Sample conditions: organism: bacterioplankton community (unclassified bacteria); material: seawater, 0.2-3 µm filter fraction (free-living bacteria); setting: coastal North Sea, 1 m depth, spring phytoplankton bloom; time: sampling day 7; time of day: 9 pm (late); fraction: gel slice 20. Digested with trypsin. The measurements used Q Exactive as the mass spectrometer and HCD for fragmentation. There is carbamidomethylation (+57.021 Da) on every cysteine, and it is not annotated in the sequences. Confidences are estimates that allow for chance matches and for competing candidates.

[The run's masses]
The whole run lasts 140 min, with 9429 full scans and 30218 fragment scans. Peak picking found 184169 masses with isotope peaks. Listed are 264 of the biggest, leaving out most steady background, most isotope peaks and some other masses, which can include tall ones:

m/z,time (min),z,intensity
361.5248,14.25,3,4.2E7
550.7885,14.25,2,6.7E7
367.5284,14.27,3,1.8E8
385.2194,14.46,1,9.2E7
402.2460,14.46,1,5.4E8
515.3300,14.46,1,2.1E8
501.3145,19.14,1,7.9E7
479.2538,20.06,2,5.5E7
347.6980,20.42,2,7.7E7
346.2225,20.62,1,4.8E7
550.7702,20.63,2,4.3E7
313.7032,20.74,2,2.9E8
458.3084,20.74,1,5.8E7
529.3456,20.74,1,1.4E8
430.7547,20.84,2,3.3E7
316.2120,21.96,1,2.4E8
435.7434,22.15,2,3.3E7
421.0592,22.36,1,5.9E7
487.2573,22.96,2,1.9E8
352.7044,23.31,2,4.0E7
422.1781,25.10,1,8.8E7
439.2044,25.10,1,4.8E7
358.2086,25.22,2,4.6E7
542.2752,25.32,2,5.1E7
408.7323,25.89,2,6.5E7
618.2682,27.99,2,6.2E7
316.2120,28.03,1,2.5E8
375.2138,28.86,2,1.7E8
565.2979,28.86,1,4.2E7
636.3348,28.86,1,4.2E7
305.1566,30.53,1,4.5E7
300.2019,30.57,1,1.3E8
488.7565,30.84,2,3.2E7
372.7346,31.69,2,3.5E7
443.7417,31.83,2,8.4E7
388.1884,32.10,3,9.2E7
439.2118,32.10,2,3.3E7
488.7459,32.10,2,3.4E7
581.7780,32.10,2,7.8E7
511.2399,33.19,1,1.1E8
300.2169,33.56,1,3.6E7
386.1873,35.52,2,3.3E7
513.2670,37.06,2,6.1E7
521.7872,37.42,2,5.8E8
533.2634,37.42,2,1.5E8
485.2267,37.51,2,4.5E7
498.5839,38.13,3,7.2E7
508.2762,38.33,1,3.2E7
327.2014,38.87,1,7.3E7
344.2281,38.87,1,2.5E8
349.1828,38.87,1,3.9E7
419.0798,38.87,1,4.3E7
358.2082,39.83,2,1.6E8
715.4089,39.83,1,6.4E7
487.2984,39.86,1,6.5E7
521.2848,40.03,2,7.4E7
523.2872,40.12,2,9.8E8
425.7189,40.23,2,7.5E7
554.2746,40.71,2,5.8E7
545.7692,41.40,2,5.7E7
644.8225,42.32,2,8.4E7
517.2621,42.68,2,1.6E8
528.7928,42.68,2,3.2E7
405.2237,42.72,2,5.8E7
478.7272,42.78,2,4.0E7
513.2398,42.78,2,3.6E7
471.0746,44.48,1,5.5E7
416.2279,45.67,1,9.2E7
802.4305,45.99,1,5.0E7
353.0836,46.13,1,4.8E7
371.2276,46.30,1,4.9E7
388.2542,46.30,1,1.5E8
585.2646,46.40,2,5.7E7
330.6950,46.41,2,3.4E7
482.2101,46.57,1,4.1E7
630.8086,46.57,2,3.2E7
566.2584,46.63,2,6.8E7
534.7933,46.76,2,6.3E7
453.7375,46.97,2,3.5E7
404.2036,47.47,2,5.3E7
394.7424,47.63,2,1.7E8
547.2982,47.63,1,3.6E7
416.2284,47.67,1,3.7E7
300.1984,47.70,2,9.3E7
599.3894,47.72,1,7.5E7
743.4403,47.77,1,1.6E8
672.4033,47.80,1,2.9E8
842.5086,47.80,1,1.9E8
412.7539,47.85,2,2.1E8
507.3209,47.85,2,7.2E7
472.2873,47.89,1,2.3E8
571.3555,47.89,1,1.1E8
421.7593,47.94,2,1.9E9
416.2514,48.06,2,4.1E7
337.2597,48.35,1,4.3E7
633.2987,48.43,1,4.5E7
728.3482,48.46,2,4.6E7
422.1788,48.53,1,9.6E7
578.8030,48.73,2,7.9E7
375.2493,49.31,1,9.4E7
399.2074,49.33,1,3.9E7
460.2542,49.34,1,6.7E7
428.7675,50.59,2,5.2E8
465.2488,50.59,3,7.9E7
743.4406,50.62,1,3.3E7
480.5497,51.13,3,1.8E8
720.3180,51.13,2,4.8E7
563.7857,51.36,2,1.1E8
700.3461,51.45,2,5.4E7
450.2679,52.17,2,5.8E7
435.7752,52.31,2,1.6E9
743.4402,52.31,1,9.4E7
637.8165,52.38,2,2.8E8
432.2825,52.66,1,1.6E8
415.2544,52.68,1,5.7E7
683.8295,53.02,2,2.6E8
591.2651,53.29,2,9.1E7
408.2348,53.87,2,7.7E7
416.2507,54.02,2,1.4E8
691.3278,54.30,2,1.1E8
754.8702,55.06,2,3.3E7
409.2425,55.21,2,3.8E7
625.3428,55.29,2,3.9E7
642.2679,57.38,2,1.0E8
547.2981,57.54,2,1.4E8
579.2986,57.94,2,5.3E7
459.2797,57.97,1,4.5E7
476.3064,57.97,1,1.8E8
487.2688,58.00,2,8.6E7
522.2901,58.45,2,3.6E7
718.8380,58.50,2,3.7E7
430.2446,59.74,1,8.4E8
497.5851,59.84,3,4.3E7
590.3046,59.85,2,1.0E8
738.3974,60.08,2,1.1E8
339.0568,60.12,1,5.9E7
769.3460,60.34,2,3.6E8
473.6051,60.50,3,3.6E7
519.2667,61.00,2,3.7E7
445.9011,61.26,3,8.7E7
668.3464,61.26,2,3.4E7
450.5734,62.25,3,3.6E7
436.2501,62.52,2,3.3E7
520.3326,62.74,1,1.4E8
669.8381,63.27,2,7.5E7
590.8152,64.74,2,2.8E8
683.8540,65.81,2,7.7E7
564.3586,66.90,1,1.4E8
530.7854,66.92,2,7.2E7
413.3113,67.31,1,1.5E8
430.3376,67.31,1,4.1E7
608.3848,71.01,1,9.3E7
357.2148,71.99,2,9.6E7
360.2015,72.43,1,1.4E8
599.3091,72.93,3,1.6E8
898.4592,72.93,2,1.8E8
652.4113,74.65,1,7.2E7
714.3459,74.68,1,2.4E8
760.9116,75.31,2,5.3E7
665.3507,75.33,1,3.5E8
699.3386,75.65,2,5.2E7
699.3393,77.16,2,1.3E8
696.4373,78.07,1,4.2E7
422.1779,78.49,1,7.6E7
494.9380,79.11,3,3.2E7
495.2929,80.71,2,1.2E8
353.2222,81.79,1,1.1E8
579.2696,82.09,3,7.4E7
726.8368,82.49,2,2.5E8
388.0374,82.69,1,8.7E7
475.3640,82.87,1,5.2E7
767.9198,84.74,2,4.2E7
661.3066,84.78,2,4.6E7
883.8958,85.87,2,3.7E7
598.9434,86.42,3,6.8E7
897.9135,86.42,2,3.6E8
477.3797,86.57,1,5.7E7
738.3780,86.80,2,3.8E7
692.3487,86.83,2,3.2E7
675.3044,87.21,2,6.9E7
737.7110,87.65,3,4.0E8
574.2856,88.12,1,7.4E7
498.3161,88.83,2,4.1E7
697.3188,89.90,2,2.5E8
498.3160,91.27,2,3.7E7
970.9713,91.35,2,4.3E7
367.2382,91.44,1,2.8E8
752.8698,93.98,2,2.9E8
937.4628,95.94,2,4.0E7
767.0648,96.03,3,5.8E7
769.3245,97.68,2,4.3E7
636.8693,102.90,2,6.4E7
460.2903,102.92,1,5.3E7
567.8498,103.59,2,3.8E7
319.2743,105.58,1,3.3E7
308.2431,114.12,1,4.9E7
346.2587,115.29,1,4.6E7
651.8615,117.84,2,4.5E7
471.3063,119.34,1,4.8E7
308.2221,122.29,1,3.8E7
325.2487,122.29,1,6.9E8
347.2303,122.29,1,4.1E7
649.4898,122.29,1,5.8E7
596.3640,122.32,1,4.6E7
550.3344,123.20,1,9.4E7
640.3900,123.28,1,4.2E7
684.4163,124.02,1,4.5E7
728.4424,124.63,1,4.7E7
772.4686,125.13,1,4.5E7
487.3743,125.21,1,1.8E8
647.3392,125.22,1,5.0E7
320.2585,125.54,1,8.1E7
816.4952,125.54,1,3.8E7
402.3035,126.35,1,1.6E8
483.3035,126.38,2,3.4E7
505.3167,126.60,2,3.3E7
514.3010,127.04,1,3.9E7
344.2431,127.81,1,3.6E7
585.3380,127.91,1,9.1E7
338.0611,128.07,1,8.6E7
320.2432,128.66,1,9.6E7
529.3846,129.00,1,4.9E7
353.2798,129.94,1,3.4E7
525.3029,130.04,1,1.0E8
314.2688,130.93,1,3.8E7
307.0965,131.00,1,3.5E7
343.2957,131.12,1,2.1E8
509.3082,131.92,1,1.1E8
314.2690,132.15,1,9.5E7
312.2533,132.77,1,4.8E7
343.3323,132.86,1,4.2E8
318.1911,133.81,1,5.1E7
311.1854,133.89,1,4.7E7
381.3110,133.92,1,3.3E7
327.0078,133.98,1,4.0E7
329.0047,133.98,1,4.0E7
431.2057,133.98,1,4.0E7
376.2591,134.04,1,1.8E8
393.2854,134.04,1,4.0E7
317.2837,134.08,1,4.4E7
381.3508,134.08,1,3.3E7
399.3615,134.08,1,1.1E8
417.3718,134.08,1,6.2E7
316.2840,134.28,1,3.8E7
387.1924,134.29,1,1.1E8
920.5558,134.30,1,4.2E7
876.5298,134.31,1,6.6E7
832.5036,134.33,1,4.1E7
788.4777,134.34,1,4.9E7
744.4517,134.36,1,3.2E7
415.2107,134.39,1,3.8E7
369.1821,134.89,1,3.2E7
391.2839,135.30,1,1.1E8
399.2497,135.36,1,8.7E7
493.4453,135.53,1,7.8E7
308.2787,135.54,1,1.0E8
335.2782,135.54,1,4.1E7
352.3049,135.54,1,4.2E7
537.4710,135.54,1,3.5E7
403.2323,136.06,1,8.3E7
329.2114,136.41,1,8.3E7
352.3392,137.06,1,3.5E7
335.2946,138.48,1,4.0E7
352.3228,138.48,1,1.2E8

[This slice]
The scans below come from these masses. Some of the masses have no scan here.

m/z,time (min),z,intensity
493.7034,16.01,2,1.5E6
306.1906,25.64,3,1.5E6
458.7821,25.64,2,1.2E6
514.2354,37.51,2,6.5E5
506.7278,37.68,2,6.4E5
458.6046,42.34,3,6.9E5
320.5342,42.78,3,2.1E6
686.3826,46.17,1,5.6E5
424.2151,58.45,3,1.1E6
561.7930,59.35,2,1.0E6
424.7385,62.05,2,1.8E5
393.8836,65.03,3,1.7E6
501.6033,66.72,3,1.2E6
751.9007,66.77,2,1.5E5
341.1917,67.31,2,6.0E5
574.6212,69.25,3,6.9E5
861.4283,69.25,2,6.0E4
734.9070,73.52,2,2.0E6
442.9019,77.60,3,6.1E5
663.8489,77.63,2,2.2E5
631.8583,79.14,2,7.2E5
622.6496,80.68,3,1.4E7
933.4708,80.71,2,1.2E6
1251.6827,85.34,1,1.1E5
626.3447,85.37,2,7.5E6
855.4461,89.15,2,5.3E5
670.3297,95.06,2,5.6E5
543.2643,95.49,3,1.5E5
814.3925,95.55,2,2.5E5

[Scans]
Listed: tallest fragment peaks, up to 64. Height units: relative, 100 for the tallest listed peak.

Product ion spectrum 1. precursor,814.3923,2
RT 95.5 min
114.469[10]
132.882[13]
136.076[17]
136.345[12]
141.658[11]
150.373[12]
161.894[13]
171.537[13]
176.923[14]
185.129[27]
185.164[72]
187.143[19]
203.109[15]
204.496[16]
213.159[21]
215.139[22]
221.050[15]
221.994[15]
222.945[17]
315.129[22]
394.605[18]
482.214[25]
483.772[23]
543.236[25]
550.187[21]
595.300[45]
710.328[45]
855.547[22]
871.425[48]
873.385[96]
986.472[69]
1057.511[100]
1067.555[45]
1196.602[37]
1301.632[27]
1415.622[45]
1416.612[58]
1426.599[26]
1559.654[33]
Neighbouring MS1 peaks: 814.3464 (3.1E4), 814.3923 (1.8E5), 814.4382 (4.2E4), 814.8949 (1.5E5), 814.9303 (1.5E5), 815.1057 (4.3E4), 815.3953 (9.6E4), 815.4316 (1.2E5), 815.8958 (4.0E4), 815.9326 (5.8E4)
Annotated peaks:
- y3, 482.214
- y4, 595.300
- y5, 710.328
- y6, 873.385
- y7, 986.472
- y8, 1057.511
- y11, 1415.622
- b2, 213.159
- a2, 185.164
- internal AL, 185.129
- internal NEA, 315.129
- Y immonium, 136.076
Leading candidate: VLDNEALYDICFR
Reliability: 0.99

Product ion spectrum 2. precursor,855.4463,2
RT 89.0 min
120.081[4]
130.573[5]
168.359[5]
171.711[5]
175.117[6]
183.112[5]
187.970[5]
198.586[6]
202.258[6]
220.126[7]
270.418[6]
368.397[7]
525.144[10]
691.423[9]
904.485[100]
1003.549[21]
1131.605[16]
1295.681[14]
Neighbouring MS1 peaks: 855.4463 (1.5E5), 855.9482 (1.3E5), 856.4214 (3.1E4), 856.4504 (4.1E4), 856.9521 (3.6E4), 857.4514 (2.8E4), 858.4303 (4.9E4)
Annotated peaks:
- y1, 175.117
- y8, 904.485
- y9, 1003.549
- y10, 1131.605
- F immonium, 120.081
Leading candidate: IGGSTYQVPIEVSGFR
Reliability: 0.85
Alternative assignments: none of these, probability 0.15

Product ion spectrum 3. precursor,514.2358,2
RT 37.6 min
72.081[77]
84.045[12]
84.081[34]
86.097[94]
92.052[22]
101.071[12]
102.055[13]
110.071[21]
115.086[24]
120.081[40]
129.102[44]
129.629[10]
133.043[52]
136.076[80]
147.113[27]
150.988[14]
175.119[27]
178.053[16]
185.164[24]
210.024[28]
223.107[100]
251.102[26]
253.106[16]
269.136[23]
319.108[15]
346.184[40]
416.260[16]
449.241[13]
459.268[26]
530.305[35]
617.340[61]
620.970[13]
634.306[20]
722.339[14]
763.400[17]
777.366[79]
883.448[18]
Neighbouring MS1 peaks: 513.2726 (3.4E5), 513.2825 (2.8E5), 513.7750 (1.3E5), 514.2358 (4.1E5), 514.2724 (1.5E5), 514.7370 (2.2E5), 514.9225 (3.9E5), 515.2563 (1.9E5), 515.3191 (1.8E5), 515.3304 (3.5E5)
Annotated peaks:
- y1, 175.119
- y4, 346.184
- y5, 459.268
- y6, 530.305
- y7, 617.340
- y8, 777.366
- b2, 251.102
- a2, 223.107
- internal CSA, 319.108
- L/I immonium, 86.097
- C(cam) immonium, 133.043
- Y immonium, 136.076
Leading candidate: SYCSAIGGGR
Reliability: 0.99

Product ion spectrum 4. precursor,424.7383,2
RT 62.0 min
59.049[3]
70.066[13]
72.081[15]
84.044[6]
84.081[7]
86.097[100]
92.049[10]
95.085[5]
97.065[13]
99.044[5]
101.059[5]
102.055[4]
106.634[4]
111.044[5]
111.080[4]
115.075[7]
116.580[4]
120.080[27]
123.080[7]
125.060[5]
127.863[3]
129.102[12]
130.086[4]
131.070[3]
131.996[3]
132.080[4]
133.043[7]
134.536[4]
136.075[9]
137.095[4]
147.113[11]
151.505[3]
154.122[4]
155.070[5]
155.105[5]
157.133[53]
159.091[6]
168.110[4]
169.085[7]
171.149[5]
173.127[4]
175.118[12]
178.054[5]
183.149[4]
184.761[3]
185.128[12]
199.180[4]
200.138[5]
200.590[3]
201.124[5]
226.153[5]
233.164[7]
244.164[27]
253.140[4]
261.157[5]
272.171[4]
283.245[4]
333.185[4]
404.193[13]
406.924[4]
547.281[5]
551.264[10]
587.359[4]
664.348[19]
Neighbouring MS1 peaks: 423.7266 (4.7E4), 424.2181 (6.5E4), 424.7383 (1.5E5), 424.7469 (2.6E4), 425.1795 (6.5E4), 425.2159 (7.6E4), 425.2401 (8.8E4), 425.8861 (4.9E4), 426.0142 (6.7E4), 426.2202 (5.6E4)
Annotated peaks:
- y1, 147.113
- y2, 244.164
- y3, 404.193
- y4, 551.264
- y5, 664.348
- b2, 185.128
- y1-H2O, 129.102
- y1-NH3, 130.086
- y2-H2O, 226.153
- a2, 157.133
- P immonium, 70.066
- K-NH3 immonium, 84.081
- L/I immonium, 86.097
- F immonium, 120.080
- C(cam) immonium, 133.043
Leading candidate: AILFCPK
Reliability: 0.75
Alternative assignments: none of these, probability 0.25

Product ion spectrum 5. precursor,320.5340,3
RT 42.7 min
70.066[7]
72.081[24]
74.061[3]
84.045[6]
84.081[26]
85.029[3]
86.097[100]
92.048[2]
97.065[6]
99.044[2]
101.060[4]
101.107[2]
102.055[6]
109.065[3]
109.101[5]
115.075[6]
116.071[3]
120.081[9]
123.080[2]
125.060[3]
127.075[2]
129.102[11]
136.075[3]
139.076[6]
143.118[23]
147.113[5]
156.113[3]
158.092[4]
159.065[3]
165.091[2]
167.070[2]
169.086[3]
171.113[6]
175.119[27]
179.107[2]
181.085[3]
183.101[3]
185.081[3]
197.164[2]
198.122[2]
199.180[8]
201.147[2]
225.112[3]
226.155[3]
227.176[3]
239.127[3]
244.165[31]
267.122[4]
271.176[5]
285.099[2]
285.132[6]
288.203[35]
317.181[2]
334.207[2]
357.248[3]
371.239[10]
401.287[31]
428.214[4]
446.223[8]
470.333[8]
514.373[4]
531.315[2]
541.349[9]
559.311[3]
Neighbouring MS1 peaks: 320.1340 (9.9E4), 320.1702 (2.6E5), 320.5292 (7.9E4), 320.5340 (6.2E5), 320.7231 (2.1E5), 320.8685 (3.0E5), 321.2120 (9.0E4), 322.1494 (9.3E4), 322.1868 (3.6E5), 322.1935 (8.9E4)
Annotated peaks: none made
Leading candidate: no peptide assigned

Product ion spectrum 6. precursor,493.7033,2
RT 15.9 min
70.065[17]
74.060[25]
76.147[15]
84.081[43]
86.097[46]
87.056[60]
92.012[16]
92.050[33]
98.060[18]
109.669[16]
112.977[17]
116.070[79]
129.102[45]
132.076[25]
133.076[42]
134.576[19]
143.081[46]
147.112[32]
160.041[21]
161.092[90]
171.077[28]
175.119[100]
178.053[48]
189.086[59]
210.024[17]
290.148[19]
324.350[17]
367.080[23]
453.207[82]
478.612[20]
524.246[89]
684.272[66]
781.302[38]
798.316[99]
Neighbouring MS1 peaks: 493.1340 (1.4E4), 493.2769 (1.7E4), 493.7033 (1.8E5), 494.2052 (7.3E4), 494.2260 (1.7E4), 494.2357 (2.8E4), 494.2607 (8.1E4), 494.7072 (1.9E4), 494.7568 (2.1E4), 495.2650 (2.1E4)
Annotated peaks:
- y1, 175.119
- y2, 290.148
- y3, 453.207
- y4, 524.246
- y5, 684.272
- y6, 798.316
- b2, 189.086
- b2-H2O, 171.077
- a2, 161.092
- T immonium, 74.060
- N immonium, 87.056
Leading candidate: STNCAYDR
Reliability: 0.99

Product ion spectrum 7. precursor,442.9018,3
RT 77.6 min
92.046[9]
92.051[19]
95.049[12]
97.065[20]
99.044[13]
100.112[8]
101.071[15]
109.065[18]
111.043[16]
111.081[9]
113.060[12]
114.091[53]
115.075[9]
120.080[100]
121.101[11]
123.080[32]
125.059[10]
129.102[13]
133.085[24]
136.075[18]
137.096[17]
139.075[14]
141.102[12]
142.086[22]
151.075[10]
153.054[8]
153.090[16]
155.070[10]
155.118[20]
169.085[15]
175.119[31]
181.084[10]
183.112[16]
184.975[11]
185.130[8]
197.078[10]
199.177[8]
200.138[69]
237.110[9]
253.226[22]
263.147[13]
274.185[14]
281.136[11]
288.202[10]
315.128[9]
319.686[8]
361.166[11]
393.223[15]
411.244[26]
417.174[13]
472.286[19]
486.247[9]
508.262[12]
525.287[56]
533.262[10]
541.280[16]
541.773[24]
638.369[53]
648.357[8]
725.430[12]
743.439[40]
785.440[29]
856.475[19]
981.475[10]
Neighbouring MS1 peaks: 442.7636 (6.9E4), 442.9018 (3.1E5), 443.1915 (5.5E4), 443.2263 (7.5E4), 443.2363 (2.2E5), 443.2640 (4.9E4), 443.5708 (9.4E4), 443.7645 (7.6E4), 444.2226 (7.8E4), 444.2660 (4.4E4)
Annotated peaks:
- y1, 175.119
- y2, 274.185
- y3, 411.244
- y4, 525.287
- y4++, 263.147
- y5, 638.369
- y5++, 319.686
- y6, 785.440
- y6++, 393.223
- y7, 856.475
- y8++, 486.247
- y4-NH3, 508.262
- y9-H2O++, 541.280
- y9-NH3++, 541.773
- a2, 200.138
- internal QDA, 315.128
- Q immonium, 101.071
- F immonium, 120.080
Leading candidate: NLQDAFLNHVR
Reliability: 0.99

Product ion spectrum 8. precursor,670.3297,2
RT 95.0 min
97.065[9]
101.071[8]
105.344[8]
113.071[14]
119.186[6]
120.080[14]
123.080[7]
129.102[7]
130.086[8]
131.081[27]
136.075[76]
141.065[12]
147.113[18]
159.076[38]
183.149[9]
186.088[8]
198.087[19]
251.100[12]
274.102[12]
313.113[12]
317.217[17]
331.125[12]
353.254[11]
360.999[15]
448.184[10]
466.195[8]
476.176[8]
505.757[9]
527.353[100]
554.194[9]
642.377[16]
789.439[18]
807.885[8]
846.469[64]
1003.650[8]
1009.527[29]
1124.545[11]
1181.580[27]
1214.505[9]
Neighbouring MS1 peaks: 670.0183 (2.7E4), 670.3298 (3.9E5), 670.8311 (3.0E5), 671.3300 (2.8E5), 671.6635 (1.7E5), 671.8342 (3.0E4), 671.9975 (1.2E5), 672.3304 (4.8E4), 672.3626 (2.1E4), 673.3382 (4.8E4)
Annotated peaks:
- y1, 147.113
- y3, 317.217
- y5, 527.353
- y6, 642.377
- y7, 789.439
- y8, 846.469
- y9, 1009.527
- y10, 1124.545
- y11, 1181.580
- b2, 159.076
- b4, 331.125
- y1-H2O, 129.102
- y1-NH3, 130.086
- b2-H2O, 141.065
- b3-H2O, 198.087
- b4-H2O, 313.113
- b5-H2O, 476.176
- a2, 131.081
- internal TGD, 274.102
- F immonium, 120.080
- Y immonium, 136.075
Leading candidate: GTGDYGFDPLGLK
Reliability: 0.99

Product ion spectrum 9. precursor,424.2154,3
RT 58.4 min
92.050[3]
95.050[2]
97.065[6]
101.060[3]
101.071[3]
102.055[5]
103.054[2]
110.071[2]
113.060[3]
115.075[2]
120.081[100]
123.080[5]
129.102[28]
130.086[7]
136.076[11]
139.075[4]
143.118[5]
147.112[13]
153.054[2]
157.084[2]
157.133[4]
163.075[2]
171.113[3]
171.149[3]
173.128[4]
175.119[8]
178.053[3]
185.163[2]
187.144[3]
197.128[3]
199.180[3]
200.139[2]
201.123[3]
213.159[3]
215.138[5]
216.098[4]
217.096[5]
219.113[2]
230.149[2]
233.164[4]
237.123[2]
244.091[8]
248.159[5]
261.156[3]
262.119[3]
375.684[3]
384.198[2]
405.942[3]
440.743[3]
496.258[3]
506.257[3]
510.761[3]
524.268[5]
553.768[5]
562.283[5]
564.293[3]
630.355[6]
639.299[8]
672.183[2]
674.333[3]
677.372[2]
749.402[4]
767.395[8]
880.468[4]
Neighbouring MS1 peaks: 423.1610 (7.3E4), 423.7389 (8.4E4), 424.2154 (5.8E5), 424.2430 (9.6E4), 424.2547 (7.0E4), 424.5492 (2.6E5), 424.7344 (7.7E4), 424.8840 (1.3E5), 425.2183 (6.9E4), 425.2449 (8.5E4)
Annotated peaks:
- y1, 147.112
- y2, 248.159
- y4, 524.268
- y5, 639.299
- y6, 767.395
- y6++, 384.198
- y7, 880.468
- y7++, 440.743
- y9++, 562.283
- b2, 262.119
- y1-H2O, 129.102
- y1-NH3, 130.086
- y2-H2O, 230.149
- y4-H2O, 506.257
- y6-NH3++, 375.684
- y8-H2O++, 496.258
- b9-H2O++, 553.768
- internal NE-CO, 216.098
- internal NE, 244.091
- E immonium, 102.055
- F immonium, 120.081
Leading candidate: FNEIKDEFTK
Reliability: 0.99

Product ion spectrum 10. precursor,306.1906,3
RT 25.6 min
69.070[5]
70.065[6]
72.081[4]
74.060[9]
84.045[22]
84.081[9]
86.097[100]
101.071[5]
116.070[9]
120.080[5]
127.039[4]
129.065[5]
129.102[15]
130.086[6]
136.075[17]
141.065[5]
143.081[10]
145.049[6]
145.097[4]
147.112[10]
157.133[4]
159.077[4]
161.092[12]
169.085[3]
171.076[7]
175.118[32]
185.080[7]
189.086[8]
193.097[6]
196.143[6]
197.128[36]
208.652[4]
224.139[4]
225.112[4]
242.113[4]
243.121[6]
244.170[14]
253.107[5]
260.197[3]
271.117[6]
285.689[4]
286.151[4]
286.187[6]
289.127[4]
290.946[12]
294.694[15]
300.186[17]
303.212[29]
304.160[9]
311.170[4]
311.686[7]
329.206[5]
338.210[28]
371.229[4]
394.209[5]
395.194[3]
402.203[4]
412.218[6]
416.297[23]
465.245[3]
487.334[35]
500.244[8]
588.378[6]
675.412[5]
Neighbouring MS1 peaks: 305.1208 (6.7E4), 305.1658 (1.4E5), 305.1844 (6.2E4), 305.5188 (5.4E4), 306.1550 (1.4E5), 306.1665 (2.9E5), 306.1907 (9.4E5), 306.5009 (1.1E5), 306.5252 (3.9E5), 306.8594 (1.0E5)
Annotated peaks:
- y1, 175.118
- y2, 303.212
- y3, 416.297
- y3++, 208.652
- y4, 487.334
- y4++, 244.170
- y5, 588.378
- y5++, 294.694
- y6, 675.412
- y6++, 338.210
- y2-NH3, 286.187
- y5-H2O++, 285.689
- y6-H2O++, 329.206
- b2-H2O, 224.139
- b3-H2O, 311.170
- b4-H2O, 412.218
- a1, 101.071
- precursor-H2O+++, 300.186
- internal ST-CO, 161.092
- internal ST-H2O, 171.076
- internal ST, 189.086
- T immonium, 74.060
- Q-NH3 immonium, 84.045
- K-NH3 immonium, 84.081
- L/I immonium, 86.097
Leading candidate: QLSTAIKR
Reliability: 0.99

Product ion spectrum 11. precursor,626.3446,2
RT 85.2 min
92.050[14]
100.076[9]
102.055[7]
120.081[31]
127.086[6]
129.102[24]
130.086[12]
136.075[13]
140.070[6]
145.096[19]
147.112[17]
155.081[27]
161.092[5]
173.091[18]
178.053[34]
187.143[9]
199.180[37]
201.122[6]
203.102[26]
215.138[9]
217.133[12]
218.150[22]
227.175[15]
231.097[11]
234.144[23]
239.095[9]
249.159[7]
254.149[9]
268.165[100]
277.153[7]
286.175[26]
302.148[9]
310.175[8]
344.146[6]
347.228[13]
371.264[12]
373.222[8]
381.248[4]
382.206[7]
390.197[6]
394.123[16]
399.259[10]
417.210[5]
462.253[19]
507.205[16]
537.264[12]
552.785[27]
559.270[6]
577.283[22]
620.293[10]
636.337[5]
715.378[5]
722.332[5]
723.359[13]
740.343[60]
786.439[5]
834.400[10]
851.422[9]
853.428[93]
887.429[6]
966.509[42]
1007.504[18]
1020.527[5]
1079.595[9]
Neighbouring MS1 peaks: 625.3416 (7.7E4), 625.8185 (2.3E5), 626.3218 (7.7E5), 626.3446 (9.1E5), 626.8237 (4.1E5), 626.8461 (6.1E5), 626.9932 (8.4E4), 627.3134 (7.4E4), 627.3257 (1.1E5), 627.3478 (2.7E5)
Annotated peaks:
- y1, 147.112
- y2, 234.144
- y3, 347.228
- y4, 462.253
- y5, 577.283
- y6, 740.343
- y7, 853.428
- y8, 966.509
- y9, 1079.595
- b2, 173.091
- b3, 286.175
- b4, 399.259
- y1-H2O, 129.102
- y1-NH3, 130.086
- y5-H2O, 559.270
- y6-H2O, 722.332
- b2-H2O, 155.081
- b3-H2O, 268.165
- b4-H2O, 381.248
- a2, 145.096
- a4, 371.264
- internal TL-CO, 187.143
- internal LI-CO, 199.180
- internal LS, 201.122
- internal TL, 215.138
- internal LI, 227.175
- internal IY-CO, 249.159
- internal IY, 277.153
- internal DDL, 344.146
- internal YDD, 394.123
- internal IYDD, 507.205
- Y immonium, 136.075
Leading candidate: ATLIIYDDLSK
Reliability: 0.99

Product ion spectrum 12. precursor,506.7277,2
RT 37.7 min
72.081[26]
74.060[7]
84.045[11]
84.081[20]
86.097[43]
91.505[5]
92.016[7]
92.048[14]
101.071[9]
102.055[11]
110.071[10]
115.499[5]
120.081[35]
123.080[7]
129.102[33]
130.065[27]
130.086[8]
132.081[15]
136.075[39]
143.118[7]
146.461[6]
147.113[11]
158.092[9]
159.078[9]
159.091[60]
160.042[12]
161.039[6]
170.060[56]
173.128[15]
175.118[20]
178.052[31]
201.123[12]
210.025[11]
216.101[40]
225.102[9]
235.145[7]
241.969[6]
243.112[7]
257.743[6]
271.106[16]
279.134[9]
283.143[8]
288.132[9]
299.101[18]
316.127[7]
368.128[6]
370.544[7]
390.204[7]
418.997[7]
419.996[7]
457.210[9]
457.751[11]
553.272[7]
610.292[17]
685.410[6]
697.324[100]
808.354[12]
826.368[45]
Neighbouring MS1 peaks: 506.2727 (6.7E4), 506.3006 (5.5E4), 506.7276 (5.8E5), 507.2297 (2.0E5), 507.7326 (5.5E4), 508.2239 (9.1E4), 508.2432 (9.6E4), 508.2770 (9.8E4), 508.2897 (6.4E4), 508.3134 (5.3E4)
Annotated peaks:
- y1, 175.118
- y3, 390.204
- y4, 553.272
- y5, 610.292
- y6, 697.324
- y7, 826.368
- b2, 316.127
- y1-NH3, 158.092
- y7-H2O, 808.354
- a2, 288.132
- T immonium, 74.060
- E-H2O immonium, 84.045
- E immonium, 102.055
- Y immonium, 136.075
- W immonium, 159.091
Leading candidate: WESGYNTR
Reliability: 0.95

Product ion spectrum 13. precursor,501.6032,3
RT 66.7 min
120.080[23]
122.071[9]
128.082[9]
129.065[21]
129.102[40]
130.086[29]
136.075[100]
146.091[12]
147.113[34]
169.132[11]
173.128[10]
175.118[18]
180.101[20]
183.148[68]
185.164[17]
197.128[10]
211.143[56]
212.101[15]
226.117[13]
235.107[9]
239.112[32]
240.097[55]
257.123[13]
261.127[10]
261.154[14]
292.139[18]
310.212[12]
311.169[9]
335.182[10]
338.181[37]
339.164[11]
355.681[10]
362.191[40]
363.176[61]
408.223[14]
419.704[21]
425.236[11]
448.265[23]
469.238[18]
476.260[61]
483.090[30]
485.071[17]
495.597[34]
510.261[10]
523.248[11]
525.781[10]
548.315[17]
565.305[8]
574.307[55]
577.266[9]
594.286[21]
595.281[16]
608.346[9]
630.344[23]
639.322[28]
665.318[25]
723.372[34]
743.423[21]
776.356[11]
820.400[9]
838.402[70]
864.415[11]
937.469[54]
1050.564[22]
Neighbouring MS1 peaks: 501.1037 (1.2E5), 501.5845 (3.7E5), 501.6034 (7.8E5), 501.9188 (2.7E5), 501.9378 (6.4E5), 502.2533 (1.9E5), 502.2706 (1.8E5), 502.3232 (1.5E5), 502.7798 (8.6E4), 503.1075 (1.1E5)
Annotated peaks:
- y1, 147.113
- y5, 608.346
- y6, 723.372
- y6++, 362.191
- y7, 838.402
- y7++, 419.704
- y8, 937.469
- y8++, 469.238
- y9++, 525.781
- y10++, 574.307
- b2, 257.123
- y1-H2O, 129.102
- y1-NH3, 130.086
- y10-H2O++, 565.305
- b2-H2O, 239.112
- b2-NH3, 240.097
- b3-H2O, 338.181
- b3-NH3, 339.164
- b5-H2O, 548.315
- precursor-H2O+++, 495.597
- internal VP-CO, 169.132
- internal PL-CO, 183.148
- internal VP, 197.128
- internal PL, 211.143
- internal FS, 235.107
- internal VPL, 310.212
- internal PLVN(+0.98), 425.236
- F immonium, 120.080
Leading candidate: QQVPLVN(+0.98)DRFSAK
Reliability: 0.99

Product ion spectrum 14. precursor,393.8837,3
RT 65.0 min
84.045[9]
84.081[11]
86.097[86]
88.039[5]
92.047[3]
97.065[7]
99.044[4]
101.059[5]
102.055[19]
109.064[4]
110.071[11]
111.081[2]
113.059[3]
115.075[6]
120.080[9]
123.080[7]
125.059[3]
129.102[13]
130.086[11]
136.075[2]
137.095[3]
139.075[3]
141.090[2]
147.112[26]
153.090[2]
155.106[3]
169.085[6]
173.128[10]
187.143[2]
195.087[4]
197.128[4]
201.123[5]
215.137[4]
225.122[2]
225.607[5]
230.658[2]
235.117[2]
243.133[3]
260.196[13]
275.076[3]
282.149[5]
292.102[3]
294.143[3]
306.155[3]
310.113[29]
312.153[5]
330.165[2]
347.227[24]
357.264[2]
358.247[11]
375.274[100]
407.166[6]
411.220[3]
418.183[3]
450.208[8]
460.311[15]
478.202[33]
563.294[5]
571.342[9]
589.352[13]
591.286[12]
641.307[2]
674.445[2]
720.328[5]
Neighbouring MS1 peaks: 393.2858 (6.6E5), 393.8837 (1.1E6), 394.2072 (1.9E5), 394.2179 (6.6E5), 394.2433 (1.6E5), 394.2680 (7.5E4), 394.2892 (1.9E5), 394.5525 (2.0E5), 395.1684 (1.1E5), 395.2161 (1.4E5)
Annotated peaks:
- y1, 147.112
- y2, 260.196
- y3, 347.227
- y4, 460.311
- y4++, 230.658
- y5, 589.352
- b3, 310.113
- b4, 407.166
- b5, 478.202
- b6, 591.286
- b7, 720.328
- y1-H2O, 129.102
- y1-NH3, 130.086
- y5-H2O, 571.342
- b3-H2O, 292.102
- a1, 88.039
- a5, 450.208
- a6, 563.294
- internal IS-CO, 173.128
- internal GH, 195.087
- internal IS, 201.123
- internal IE-CO, 215.137
- internal IE-H2O, 225.122
- internal HP, 235.117
- internal IE, 243.133
- internal HPA, 306.155
- internal EIS-H2O, 312.153
- internal EIS, 330.165
- internal PAIE, 411.220
- E-H2O immonium, 84.045
- K-NH3 immonium, 84.081
- L/I immonium, 86.097
- E immonium, 102.055
- H immonium, 110.071
Leading candidate: DGHPAIEISLK
Reliability: 0.99

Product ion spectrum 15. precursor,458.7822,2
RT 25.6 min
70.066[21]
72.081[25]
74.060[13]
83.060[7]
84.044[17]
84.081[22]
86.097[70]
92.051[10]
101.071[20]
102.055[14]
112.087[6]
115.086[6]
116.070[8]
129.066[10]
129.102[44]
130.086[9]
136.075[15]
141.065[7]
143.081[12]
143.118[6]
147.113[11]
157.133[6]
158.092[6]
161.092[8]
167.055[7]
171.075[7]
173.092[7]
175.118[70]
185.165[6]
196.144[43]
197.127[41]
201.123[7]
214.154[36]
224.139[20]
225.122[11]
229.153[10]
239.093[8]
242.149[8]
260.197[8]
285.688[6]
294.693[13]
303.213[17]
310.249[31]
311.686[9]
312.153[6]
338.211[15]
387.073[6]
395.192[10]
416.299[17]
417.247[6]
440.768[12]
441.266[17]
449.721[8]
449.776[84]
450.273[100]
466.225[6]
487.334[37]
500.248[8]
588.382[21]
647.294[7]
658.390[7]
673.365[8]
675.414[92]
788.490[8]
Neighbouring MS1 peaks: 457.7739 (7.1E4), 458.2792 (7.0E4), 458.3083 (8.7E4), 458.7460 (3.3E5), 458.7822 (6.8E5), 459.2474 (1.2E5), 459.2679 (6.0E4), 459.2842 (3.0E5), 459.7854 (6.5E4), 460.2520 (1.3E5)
Same neutral mass as scan 10, in a different charge state and at about the same time. The peaks in common include scan 10's y1, y2, y3, y4, y5, y5++, y6 and y6++.
Annotated peaks:
- y1, 175.118
- y2, 303.213
- y3, 416.299
- y4, 487.334
- y5, 588.382
- y5++, 294.693
- y6, 675.414
- y6++, 338.211
- y7, 788.490
- b2, 242.149
- y1-NH3, 158.092
- y5-H2O++, 285.688
- y6-NH3, 658.390
- b2-H2O, 224.139
- b2-NH3, 225.122
- b3-NH3, 312.153
- a1, 101.071
- a2, 214.154
- precursor-H2O++, 449.776
- precursor-NH3++, 450.273
- internal TA, 173.092
- internal LS, 201.123
- T immonium, 74.060
- Q-NH3 immonium, 84.044
- K-NH3 immonium, 84.081
- L/I immonium, 86.097
- R-NH3 immonium, 112.087
Leading candidate: QLSTAIKR
Reliability: 0.99

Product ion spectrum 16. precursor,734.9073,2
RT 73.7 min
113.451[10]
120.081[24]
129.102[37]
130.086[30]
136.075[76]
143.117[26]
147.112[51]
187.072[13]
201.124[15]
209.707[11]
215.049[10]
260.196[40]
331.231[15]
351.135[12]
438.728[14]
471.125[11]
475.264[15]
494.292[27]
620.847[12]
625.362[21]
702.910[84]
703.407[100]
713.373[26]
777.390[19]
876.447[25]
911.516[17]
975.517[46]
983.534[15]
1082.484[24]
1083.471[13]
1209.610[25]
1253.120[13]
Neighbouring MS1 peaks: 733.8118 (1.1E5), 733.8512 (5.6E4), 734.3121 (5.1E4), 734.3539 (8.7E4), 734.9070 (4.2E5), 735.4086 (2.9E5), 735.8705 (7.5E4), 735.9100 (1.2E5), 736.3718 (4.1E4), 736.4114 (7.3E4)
Annotated peaks: none made
Leading candidate: not identified

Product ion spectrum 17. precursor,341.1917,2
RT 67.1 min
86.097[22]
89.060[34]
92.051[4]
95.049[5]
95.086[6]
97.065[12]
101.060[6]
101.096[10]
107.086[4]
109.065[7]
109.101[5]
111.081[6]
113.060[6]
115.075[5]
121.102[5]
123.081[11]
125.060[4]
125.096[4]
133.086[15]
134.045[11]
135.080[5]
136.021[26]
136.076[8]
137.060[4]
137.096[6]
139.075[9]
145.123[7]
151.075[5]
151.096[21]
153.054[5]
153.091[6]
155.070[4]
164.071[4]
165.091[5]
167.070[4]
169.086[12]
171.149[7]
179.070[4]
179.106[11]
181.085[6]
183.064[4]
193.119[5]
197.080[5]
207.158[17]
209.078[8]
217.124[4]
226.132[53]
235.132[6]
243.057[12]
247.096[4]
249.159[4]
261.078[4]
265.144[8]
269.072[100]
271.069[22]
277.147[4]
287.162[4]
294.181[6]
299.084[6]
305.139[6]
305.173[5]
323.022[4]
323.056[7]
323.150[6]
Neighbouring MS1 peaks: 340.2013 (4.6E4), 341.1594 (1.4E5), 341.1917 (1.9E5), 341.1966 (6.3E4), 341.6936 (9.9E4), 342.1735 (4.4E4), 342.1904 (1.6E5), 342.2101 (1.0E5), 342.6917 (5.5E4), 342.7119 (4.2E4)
Annotated peaks: none made
Leading candidate: not identified

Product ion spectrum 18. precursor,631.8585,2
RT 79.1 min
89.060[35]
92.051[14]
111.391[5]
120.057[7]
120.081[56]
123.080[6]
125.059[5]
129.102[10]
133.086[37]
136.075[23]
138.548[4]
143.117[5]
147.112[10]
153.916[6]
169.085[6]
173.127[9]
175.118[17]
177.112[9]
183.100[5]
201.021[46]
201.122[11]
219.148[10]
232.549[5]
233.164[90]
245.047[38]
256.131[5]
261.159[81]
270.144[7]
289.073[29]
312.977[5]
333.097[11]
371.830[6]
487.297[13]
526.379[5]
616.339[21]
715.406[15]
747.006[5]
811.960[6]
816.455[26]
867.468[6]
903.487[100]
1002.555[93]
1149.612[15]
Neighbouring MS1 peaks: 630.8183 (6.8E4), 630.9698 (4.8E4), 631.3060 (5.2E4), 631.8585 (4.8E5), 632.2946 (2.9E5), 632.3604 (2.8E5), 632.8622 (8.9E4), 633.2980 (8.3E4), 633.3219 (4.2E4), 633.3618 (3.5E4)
Annotated peaks:
- y1, 175.118
- y4, 487.297
- y5, 616.339
- y6, 715.406
- y7, 816.455
- y8, 903.487
- y9, 1002.555
- y10, 1149.612
- b2, 261.159
- a2, 233.164
- internal TV-CO, 173.127
- internal TV, 201.122
- F immonium, 120.081
Leading candidate: IFVSTVEQAIR
Reliability: 0.99

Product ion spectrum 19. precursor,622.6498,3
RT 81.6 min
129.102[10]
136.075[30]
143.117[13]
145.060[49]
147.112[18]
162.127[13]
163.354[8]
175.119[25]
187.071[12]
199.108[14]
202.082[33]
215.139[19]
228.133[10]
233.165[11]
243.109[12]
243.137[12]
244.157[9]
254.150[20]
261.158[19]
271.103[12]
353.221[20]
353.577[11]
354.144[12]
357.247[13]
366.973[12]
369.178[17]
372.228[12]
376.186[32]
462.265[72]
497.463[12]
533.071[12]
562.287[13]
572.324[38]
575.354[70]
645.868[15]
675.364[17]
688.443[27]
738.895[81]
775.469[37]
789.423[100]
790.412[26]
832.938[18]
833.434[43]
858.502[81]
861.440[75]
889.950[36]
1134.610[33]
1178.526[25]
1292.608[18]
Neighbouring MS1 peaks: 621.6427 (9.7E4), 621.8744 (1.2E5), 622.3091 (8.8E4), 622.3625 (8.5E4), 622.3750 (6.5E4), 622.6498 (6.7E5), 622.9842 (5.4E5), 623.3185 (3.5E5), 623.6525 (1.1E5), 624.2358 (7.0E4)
Annotated peaks:
- y1, 175.119
- y4, 462.265
- y5, 575.354
- y6, 688.443
- y10, 1134.610
- y11++, 645.868
- y13++, 738.895
- y14++, 789.423
- y15++, 832.938
- y16++, 861.440
- y17++, 889.950
- b2, 145.060
- b3, 202.082
- b12, 1178.526
- b4-H2O, 271.103
- internal GE, 187.071
- internal IT, 215.139
Leading candidate: SGGSTGERPFSDIITSVR
Reliability: 0.98

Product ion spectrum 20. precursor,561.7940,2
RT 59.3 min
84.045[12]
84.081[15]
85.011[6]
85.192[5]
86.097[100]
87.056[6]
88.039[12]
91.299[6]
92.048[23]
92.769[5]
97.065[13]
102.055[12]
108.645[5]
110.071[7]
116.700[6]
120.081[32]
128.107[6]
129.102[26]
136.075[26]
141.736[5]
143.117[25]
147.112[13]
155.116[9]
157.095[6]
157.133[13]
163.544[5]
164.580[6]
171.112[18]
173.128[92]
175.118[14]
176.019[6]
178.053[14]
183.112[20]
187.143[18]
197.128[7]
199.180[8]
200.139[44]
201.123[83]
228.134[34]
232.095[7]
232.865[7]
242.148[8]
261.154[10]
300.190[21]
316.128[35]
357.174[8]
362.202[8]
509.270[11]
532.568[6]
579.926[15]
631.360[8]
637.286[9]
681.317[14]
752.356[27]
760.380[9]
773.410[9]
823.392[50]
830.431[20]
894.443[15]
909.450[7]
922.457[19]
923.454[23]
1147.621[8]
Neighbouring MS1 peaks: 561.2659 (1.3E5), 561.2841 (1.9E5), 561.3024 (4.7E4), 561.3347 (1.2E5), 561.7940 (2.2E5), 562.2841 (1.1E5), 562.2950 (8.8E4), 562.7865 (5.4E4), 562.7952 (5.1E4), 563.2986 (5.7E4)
Annotated peaks:
- y1, 147.112
- y2, 261.154
- y3, 362.202
- y4, 509.270
- y6, 681.317
- y7, 752.356
- y8, 823.392
- y9, 922.457
- b2, 201.123
- b3, 300.190
- y1-H2O, 129.102
- b2-H2O, 183.112
- a2, 173.128
- internal VA-CO, 143.117
- internal VA, 171.112
- internal VAA, 242.148
- K-NH3 immonium, 84.081
- L/I immonium, 86.097
- N immonium, 87.056
- D immonium, 88.039
- F immonium, 120.081
Leading candidate: SLVAAGDFTNK
Reliability: 0.99

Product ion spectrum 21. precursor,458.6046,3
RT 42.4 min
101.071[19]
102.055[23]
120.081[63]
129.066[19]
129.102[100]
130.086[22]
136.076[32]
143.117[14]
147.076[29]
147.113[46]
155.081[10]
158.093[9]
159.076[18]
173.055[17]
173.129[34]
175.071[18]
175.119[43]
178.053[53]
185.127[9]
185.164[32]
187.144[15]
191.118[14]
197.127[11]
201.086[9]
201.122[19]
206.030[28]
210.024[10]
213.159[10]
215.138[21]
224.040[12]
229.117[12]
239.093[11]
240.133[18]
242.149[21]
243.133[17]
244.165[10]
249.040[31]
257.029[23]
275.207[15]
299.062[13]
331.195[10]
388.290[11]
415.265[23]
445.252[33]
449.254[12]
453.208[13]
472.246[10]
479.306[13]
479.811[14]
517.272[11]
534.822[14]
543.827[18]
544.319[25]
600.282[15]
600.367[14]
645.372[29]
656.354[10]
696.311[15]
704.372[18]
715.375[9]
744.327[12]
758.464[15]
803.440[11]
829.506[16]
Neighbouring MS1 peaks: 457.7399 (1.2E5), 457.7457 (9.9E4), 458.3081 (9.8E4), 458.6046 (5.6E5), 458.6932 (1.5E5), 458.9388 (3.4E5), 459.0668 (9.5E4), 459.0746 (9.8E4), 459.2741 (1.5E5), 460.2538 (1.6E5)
Annotated peaks:
- y1, 147.113
- y2, 275.207
- y3, 388.290
- y6, 758.464
- y7, 829.506
- y7++, 415.265
- y8++, 479.306
- y9++, 543.827
- y10++, 600.367
- b2, 175.071
- y1-H2O, 129.102
- y1-NH3, 130.086
- y9-H2O++, 534.822
- a2, 147.076
- Q immonium, 101.071
- E immonium, 102.055
- y8++ iso1, 479.811
Leading candidate: SSIEKAELQIKK
Reliability: 0.99

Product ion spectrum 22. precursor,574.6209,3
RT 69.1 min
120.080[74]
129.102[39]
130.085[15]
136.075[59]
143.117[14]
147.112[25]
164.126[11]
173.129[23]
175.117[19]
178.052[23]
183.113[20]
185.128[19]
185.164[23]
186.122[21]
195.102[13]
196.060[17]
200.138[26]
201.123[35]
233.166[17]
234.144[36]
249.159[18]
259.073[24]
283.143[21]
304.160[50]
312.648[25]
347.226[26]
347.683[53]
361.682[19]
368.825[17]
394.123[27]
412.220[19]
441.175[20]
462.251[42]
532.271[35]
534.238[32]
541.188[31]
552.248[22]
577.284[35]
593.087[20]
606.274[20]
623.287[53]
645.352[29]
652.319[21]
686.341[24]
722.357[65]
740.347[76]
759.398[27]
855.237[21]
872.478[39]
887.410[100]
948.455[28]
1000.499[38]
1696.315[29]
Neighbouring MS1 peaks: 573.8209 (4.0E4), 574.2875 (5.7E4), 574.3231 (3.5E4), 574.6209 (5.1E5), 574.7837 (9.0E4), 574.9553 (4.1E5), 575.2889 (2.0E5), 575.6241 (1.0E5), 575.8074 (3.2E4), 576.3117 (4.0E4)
Annotated peaks:
- y1, 147.112
- y2, 234.144
- y3, 347.226
- y4, 462.251
- y5, 577.284
- y6, 740.347
- y7, 887.410
- y8, 1000.499
- b5, 552.248
- b6, 623.287
- b7, 722.357
- b7++, 361.682
- y1-H2O, 129.102
- y1-NH3, 130.085
- b5-H2O, 534.238
- internal LS-CO, 173.129
- internal LS-H2O, 183.113
- internal GK, 186.122
- internal LS, 201.123
- internal YDD, 394.123
- internal FYDD, 541.188
- F immonium, 120.080
- Y immonium, 136.075
Leading candidate: DNGKHAVIFYDDLSK
Reliability: 0.99

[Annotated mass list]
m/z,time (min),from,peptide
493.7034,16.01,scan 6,STNCAYDR
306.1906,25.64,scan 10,QLSTAIKR
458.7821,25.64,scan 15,QLSTAIKR
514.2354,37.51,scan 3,SYCSAIGGGR
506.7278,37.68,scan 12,WESGYNTR
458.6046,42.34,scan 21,SSIEKAELQIKK
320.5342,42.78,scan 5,unlabelled
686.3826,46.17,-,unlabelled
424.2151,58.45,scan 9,FNEIKDEFTK
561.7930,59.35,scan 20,SLVAAGDFTNK
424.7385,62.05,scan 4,AILFCPK (uncertain)
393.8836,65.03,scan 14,DGHPAIEISLK
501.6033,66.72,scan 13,QQVPLVN(+0.98)DRFSAK
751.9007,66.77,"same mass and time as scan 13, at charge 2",QQVPLVN(+0.98)DRFSAK
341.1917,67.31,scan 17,unlabelled
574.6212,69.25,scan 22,DNGKHAVIFYDDLSK
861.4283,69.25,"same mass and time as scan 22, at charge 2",DNGKHAVIFYDDLSK
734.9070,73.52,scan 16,unlabelled
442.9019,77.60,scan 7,NLQDAFLNHVR
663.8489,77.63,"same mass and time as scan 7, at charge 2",NLQDAFLNHVR
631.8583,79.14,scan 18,IFVSTVEQAIR
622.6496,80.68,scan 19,SGGSTGERPFSDIITSVR
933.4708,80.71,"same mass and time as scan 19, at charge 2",SGGSTGERPFSDIITSVR
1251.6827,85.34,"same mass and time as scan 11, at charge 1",ATLIIYDDLSK
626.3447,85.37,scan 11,ATLIIYDDLSK
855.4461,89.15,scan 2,IGGSTYQVPIEVSGFR
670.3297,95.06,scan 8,GTGDYGFDPLGLK
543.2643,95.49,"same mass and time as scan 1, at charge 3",VLDNEALYDICFR
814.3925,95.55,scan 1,VLDNEALYDICFR